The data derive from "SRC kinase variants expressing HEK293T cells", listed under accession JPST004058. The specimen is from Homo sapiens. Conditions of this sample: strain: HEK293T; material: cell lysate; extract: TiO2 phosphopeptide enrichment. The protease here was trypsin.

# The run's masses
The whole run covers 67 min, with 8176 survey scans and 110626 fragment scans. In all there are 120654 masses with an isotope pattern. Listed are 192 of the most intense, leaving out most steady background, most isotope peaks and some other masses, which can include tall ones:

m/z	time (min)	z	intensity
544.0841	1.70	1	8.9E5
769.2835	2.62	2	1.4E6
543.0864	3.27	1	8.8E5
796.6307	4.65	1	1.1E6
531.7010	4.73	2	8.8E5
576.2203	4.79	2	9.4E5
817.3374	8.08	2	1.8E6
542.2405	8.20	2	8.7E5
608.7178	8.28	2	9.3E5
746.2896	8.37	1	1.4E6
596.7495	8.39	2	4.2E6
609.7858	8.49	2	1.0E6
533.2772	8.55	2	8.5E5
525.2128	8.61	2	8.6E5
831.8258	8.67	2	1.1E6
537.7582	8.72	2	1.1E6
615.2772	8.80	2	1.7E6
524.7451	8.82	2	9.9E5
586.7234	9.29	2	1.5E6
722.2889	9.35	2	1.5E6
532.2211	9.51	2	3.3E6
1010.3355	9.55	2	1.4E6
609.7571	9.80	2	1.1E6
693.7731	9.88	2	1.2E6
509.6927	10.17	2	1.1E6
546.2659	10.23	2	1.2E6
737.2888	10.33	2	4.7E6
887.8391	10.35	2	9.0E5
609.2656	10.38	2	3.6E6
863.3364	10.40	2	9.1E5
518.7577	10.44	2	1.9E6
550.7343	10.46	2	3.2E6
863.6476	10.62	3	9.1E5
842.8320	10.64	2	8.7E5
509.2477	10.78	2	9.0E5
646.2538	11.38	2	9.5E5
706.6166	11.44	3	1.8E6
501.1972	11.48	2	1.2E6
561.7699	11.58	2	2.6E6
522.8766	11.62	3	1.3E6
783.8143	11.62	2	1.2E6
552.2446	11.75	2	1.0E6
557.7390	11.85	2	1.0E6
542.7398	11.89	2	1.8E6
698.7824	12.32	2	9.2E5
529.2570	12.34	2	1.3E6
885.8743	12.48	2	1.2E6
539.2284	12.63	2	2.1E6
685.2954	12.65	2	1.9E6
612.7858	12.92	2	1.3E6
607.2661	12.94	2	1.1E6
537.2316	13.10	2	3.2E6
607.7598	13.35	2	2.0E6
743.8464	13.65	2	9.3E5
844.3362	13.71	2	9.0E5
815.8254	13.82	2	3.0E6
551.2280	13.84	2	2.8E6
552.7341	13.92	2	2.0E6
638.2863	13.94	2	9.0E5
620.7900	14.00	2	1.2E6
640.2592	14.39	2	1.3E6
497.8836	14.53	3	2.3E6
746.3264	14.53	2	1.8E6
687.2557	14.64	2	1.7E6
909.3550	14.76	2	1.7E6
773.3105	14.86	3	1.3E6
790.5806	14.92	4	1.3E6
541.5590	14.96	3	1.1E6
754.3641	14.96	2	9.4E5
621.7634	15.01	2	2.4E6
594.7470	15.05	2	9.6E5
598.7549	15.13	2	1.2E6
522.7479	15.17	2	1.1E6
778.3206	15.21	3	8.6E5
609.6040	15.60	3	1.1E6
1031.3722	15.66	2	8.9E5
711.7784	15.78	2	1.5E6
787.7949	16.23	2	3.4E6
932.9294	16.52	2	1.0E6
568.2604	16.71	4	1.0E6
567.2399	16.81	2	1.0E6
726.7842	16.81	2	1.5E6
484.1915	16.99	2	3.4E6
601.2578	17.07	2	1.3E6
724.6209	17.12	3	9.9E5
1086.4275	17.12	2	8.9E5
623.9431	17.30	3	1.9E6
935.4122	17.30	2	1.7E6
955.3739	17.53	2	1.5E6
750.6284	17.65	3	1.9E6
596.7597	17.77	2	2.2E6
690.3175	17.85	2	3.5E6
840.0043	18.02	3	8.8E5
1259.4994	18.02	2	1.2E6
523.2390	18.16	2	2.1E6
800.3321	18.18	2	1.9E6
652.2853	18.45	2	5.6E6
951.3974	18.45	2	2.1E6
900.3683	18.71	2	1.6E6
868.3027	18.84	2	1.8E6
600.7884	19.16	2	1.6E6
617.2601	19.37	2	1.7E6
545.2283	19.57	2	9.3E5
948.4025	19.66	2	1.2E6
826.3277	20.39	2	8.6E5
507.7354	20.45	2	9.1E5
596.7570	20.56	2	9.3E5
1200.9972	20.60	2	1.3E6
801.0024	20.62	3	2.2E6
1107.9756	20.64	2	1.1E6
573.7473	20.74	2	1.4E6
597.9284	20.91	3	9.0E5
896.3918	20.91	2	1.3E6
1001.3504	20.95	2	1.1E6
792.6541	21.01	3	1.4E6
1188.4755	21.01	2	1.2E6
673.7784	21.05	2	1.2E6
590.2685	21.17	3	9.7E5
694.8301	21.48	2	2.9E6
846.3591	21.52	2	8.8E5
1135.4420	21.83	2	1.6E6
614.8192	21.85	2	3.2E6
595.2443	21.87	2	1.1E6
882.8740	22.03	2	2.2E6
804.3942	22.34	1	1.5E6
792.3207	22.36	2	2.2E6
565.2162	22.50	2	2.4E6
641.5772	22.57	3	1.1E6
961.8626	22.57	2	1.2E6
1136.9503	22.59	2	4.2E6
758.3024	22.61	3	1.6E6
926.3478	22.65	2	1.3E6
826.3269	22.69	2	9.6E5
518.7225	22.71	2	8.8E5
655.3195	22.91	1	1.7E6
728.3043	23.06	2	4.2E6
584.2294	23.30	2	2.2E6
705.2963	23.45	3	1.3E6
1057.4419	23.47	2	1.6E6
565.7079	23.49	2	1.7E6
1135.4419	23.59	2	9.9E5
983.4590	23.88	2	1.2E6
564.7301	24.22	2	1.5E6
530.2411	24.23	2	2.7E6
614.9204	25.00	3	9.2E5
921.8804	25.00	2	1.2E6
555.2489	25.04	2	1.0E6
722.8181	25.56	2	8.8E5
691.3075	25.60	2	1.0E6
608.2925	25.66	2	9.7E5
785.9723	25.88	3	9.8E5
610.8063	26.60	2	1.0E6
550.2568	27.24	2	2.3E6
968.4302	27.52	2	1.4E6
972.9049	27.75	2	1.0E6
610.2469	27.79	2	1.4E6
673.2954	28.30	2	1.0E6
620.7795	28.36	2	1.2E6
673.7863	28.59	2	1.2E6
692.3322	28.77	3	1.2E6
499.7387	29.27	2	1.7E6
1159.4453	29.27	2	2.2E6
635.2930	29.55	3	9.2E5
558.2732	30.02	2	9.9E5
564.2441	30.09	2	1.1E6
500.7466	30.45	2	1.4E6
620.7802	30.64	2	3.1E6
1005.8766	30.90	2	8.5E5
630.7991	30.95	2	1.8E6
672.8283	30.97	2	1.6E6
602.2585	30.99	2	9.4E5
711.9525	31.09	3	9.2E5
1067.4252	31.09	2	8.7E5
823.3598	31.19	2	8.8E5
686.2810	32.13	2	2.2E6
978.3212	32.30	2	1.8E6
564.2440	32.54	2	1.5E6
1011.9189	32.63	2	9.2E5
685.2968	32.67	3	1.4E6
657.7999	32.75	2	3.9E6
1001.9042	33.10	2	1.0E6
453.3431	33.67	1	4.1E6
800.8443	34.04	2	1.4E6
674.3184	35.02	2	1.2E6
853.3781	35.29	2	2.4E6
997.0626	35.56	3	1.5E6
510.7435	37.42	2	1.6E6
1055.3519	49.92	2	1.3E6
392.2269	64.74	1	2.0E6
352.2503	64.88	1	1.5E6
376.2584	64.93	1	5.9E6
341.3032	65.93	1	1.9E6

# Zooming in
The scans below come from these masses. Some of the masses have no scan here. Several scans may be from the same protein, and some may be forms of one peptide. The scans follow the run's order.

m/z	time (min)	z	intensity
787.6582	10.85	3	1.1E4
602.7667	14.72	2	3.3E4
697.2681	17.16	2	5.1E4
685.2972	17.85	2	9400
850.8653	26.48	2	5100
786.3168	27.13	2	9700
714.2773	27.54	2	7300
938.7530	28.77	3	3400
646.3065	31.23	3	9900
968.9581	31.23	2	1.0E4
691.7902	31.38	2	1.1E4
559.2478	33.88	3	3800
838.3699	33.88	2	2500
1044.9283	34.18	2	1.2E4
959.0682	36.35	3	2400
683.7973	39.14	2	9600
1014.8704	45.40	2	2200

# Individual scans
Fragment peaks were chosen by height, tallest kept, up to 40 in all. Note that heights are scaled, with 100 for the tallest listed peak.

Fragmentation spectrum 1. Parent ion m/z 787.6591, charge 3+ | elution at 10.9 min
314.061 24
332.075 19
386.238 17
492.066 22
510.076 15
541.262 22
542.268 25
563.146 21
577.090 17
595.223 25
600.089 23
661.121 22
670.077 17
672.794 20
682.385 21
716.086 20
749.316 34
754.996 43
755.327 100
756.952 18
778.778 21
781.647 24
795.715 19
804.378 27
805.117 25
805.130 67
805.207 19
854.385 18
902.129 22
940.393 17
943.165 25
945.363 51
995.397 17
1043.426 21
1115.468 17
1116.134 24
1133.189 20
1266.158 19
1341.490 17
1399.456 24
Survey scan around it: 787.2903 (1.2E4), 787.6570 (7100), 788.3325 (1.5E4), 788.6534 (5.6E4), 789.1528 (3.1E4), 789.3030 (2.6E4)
Best match: not identified

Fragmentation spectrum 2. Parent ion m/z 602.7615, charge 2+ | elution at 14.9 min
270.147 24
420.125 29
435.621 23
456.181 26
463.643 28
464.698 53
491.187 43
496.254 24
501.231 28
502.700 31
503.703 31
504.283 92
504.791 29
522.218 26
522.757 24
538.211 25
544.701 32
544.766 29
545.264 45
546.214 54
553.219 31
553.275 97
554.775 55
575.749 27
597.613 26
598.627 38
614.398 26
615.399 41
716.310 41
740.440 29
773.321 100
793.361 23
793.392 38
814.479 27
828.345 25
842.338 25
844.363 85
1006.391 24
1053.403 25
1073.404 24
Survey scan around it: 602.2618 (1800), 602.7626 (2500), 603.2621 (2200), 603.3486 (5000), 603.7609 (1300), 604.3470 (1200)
Best match: ISC(+57.02)AGPQTY(+79.97)K (confidence 99%)
Explained peaks: 491.187: y3, 502.700: y8++, 546.214: y9++, 716.310: y5, 773.321: y6, 844.363: y7, 1073.404: y9-H2O

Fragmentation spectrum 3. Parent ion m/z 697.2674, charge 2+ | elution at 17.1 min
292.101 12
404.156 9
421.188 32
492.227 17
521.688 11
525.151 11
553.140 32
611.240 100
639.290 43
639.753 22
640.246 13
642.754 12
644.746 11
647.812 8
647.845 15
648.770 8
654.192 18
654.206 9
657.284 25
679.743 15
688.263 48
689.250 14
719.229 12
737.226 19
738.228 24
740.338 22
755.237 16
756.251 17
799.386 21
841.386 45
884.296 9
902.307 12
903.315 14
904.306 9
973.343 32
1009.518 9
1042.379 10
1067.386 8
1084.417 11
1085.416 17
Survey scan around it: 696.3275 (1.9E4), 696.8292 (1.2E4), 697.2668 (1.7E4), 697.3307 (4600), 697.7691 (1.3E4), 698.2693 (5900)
Best match: DGHY(+79.97)TTFAC(+57.02)NK (confidence 99%)
Explained peaks: 292.101: b3-H2O, 404.156: y3-NH3, 421.188: y3, 492.227: y4, 525.151: a4, 553.140: b4, 611.240: y9++, 639.290: y5, 639.753: y10++, 654.192: b5, 688.263: parent-H2O++, 737.226: b6-H2O, 740.338: y6, 755.237: b6, 841.386: y7, 884.296: b7-H2O, 902.307: b7, 973.343: b8, 1067.386: y8-NH3, 1084.417: y8

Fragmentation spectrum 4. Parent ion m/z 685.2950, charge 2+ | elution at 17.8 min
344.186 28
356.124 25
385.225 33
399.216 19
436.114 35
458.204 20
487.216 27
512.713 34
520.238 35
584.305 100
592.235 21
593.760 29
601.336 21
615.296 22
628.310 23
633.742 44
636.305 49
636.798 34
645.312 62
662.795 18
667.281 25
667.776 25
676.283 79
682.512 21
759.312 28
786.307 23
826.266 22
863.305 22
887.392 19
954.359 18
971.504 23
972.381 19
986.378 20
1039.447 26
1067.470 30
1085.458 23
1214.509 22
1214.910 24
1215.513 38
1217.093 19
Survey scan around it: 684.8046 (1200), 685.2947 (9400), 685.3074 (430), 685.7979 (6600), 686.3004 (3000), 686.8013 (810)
Best match: LRDDQY(+79.97)TLEH (confidence 95%)
Explained peaks: 385.225: b3, 628.310: b5, 636.305: parent-H3PO4++, 676.283: parent-H2O++, 954.359: b7-H2O, 972.381: b7, 1067.470: b8-H2O, 1085.458: b8, 1214.509: b9

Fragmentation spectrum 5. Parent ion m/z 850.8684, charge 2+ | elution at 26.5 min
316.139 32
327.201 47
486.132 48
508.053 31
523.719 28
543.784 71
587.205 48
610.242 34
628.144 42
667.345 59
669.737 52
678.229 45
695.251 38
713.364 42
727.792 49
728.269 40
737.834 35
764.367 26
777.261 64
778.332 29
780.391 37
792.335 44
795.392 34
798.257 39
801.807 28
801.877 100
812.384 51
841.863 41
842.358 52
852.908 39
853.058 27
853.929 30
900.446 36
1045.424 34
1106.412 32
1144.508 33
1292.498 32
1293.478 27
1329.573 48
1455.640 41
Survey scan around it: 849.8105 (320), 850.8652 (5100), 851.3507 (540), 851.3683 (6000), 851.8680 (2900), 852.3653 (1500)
Best match: RYY(+79.97)DEVEAEGYVK (confidence 50%); RY(+79.97)YDEVEAEGYVK (confidence 35%)
The site of the modification is ambiguous.
Explained peaks (top candidate): 678.229: b4, 728.269: b11++, 795.392: y7, 801.877: parent-H3PO4++, 841.863: parent-H2O++, 842.358: parent-NH3++, 1106.412: b8, 1292.498: b10

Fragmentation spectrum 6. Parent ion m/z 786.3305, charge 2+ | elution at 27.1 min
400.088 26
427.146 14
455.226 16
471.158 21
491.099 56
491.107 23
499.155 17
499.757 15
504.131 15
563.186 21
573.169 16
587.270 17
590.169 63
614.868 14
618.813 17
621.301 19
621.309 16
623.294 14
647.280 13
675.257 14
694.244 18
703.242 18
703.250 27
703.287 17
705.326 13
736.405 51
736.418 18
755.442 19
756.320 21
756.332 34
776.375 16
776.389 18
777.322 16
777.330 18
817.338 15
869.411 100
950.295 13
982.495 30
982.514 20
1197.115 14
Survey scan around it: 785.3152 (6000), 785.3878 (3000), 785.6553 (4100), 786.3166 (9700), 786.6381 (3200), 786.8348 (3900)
Best match: Y(+79.97)SC(+57.02)VILDEAHER (confidence 90%)
Explained peaks: 491.099: b3, 590.169: b4, 621.301: y10++, 623.294: y5-H2O, 675.257: a5, 703.250: b5, 756.332: y6, 777.330: parent-H2O++, 869.411: y7, 982.495: y8

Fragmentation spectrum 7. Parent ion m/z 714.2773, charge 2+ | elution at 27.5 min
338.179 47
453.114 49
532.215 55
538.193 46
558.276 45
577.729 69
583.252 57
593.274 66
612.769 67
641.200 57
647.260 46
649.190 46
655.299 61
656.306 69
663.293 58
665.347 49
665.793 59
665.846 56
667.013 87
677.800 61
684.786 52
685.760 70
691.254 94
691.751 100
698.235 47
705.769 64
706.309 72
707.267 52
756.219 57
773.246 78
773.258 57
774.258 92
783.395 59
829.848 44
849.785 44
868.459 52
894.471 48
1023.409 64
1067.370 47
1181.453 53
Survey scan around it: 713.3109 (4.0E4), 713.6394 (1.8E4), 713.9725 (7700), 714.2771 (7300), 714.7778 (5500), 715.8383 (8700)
Best match: RY(+79.97)EEDMYWR (confidence 90%)
Explained peaks: 641.200: b4-NH3, 655.299: y4, 705.769: parent-NH3++, 756.219: b5-NH3, 773.246: b5, 1067.370: b7

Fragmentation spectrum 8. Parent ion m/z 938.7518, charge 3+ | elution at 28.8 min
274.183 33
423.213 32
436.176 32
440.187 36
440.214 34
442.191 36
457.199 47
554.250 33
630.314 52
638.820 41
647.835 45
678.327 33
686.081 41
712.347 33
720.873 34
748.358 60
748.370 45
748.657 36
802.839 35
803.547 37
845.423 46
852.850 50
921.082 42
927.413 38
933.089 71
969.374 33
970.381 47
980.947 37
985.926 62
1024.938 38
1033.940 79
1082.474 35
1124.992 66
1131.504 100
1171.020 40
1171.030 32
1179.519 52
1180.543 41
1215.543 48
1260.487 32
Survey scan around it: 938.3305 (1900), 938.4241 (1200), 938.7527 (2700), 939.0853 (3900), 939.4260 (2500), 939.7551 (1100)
Best match: QQEAPPPPPPATTQNYQDSY(+79.97)SYVR (confidence 55%); QQEAPPPPPPATTQNYQDSYSY(+79.97)VR (confidence 15%); QQEAPPPPPPATTQNYQDS(+79.97)YSYVR (confidence 10%); QQEAPPPPPPATTQNYQDSYS(+79.97)YVR (confidence 5%)
The site of the modification is ambiguous.
Explained peaks (top candidate): 274.183: y2, 457.199: b4, 554.250: b5, 748.358: b7, 845.423: b8, 852.850: y13++, 933.089: parent-NH3+++, 969.374: y7, 1024.938: y17-H2O++, 1033.940: y17++, 1082.474: y18++, 1171.020: y20-NH3++, 1179.519: y20++, 1260.487: y9

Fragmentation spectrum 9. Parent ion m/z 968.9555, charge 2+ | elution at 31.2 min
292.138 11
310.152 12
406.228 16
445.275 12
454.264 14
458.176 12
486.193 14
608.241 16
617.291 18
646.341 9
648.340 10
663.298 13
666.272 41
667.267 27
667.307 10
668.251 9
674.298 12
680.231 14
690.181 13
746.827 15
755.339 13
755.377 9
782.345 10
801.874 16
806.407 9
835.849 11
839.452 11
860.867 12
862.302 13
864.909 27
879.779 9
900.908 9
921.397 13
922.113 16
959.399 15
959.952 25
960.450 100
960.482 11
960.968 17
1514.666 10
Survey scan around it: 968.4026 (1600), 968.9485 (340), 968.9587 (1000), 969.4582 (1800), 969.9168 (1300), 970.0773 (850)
Best match: HATIY(+79.97)PTEEELQAVQK (confidence 90%)
Explained peaks: 292.138: b3-H2O, 310.152: b3, 445.275: y4, 666.272: b5, 746.827: b12++, 782.345: b13++, 864.909: y14++, 959.952: parent-H2O++, 960.450: parent-NH3++, 1514.666: y12

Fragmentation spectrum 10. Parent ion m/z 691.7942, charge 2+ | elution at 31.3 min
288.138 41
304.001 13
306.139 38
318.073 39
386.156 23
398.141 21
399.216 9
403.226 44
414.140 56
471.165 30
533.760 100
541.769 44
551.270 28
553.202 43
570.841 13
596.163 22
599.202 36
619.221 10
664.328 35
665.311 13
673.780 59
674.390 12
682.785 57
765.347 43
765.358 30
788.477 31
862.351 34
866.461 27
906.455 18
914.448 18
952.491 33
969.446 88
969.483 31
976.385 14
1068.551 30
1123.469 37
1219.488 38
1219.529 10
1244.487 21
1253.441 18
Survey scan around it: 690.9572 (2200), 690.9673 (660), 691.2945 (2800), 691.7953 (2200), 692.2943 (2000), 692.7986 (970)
Best match: Y(+79.97)GIGFTNM(+15.99)VER (confidence 99%)
Explained peaks: 403.226: y3, 414.140: b3, 471.165: b4, 541.769: y9++, 682.785: parent-H2O++, 765.358: y6, 969.446: y8

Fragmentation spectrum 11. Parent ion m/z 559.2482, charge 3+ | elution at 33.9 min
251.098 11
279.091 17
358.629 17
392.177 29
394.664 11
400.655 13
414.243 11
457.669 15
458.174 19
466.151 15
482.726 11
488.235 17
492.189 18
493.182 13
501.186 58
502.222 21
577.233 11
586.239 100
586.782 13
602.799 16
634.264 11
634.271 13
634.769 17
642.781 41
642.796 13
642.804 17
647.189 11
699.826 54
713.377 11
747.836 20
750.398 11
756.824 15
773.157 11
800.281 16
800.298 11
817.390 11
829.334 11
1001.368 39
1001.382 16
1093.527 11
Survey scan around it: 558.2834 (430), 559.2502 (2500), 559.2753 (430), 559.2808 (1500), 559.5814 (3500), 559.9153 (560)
Best match: YDLIAVSNHY(+79.97)GGMR (confidence 90%)
Explained peaks: 251.098: a2, 392.177: b3, 400.655: y6++, 457.669: y7++, 492.189: y8-H2O++, 501.186: y8++, 577.233: y10-H2O++, 586.239: y10++, 634.271: y11-NH3++, 634.769: y11-NH3++ M+1, 642.781: y11++, 747.836: y13-H2O++, 756.824: y13++, 800.298: y6, 1001.368: y8

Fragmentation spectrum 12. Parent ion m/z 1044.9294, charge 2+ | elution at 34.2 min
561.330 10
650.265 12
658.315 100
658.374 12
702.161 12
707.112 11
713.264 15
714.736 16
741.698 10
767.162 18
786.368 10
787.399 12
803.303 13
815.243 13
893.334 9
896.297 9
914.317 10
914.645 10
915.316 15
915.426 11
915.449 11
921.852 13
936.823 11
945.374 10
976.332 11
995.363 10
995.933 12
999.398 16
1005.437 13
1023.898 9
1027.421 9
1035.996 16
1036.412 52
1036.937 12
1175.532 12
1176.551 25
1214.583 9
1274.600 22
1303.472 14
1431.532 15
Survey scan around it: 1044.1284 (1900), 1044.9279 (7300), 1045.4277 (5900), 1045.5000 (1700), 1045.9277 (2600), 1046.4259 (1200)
Best match: SLGY(+79.97)AY(+79.97)VNFQQPADAER (confidence 85%); something unlisted (confidence 15%)
Explained peaks: 658.315: y6, 786.368: y7, 815.243: b6, 896.297: b7-H2O, 914.317: b7, 995.933: parent-H3PO4++, 1036.412: parent-NH3++, 1175.532: y10, 1274.600: y11, 1303.472: b10, 1431.532: b11

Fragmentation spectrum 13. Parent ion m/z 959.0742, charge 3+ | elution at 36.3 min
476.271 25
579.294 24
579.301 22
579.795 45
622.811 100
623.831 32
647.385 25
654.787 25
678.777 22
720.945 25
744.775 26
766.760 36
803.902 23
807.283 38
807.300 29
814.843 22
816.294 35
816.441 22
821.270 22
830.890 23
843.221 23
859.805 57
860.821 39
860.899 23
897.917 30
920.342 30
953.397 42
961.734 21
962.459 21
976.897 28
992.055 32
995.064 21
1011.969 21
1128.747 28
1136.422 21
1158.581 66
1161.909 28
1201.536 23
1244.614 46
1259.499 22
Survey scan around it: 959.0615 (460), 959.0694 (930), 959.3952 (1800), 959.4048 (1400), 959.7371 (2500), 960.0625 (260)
Best match: DSGQWHY(+79.97)FDDNSVSPVNENQIESK (confidence 60%); something unlisted (confidence 40%)
Explained peaks: 476.271: y4, 579.294: y10++, 622.811: y11++, 766.760: b12++, 807.283: b13-H2O++, 816.294: b13++, 859.805: b14++, 953.397: parent-NH3+++, 1244.614: y11

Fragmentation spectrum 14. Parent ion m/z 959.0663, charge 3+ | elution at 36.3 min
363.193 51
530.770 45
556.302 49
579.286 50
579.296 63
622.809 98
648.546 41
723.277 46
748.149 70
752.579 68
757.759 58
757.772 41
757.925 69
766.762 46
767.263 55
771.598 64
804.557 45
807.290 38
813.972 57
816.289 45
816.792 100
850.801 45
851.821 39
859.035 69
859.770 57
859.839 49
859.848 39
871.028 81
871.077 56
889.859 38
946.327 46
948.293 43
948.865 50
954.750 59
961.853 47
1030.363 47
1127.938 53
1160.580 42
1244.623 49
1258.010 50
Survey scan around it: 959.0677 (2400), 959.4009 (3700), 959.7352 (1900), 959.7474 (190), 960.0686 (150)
Best match: DSGQWHY(+79.97)FDDNSVSPVNENQIESK (confidence 55%); something unlisted (confidence 45%)
Explained peaks: 363.193: y3, 530.770: y9++, 579.296: y10++, 622.809: y11++, 757.759: b12-H2O++, 766.762: b12++, 767.263: b12++ M+1, 807.290: b13-H2O++, 816.289: b13++, 850.801: b14-H2O++, 948.865: b16-H2O++, 1127.938: b19-NH3++, 1244.623: y11

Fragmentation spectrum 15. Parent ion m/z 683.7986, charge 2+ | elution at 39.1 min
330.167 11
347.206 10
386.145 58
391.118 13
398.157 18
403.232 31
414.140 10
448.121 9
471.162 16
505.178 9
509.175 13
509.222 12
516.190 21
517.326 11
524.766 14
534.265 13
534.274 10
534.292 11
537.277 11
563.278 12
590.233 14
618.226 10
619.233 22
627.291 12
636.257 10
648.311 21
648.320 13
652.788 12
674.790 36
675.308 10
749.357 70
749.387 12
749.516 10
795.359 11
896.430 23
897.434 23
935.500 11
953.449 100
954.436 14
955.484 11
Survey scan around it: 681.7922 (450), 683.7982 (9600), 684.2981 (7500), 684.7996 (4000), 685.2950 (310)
Compared with scan 10, this peptide measures about 15.99 Da lighter. Shared peaks include scan 10's b3, b4 and y3. Shifted by that mass: that scan's y6 to 749.357, y8 to 953.449.
Best match: Y(+79.97)GIGFTNMVER (confidence 99%)
Explained peaks: 386.145: a3, 403.232: y3, 414.140: b3, 471.162: b4, 524.766: y9-H2O++, 534.274: y4, 590.233: a5, 618.226: b5, 648.311: y5, 674.790: parent-H2O++, 749.357: y6, 896.430: y7, 897.434: y7 M+1, 953.449: y8

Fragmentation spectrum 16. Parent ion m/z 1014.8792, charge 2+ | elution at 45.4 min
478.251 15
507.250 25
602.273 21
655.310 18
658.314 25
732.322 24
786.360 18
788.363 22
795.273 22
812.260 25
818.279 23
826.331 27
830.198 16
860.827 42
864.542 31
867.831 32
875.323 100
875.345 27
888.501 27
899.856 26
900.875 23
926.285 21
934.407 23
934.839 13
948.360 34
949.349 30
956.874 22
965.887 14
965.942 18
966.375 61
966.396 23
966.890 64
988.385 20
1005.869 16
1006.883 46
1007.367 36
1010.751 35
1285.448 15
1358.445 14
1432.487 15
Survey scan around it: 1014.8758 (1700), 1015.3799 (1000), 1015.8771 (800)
Best match: none found

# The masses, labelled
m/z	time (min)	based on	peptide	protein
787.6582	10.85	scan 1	not assigned	-
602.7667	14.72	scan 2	ISC(+57.02)AGPQTY(+79.97)K	ZFR
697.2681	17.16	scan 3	DGHY(+79.97)TTFAC(+57.02)NK	USP11
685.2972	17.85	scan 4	LRDDQY(+79.97)TLEH	NUDCD1
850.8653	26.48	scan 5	RYY(+79.97)DEVEAEGYVK (site uncertain)	USP11
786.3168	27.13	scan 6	Y(+79.97)SC(+57.02)VILDEAHER	DHX33
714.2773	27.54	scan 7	RY(+79.97)EEDMYWR	ZFR
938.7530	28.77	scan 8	QQEAPPPPPPATTQNYQDSY(+79.97)SYVR (site uncertain)	ZFR
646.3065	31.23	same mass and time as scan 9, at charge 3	HATIY(+79.97)PTEEELQAVQK	ZFR
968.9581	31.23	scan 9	HATIY(+79.97)PTEEELQAVQK	ZFR
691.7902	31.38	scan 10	Y(+79.97)GIGFTNM(+15.99)VER	TDG
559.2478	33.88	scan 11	YDLIAVSNHY(+79.97)GGMR	USP11
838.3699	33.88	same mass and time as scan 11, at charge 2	YDLIAVSNHY(+79.97)GGMR	USP11
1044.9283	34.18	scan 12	SLGY(+79.97)AY(+79.97)VNFQQPADAER	PABPC1 (or a close relative)
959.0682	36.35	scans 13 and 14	DSGQWHY(+79.97)FDDNSVSPVNENQIESK (uncertain)	USP11, if the peptide is right
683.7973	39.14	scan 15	Y(+79.97)GIGFTNMVER	TDG
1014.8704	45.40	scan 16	not assigned	-

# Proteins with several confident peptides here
- Scans 2, 7, 8 and 9: 4 peptides of Zinc finger RNA-binding protein (ZFR, Q96KR1). These scans cover residues 124-147, 338-347, 661-669 and 731-746 of its 1074 residues.
- Scans 3, 5 and 11: 3 peptides of Ubiquitin carboxyl-terminal hydrolase 11 (USP11, P51784). These scans cover residues 754-766 and 872-896 of its 963 residues. Scans 13 and 14 may belong here too.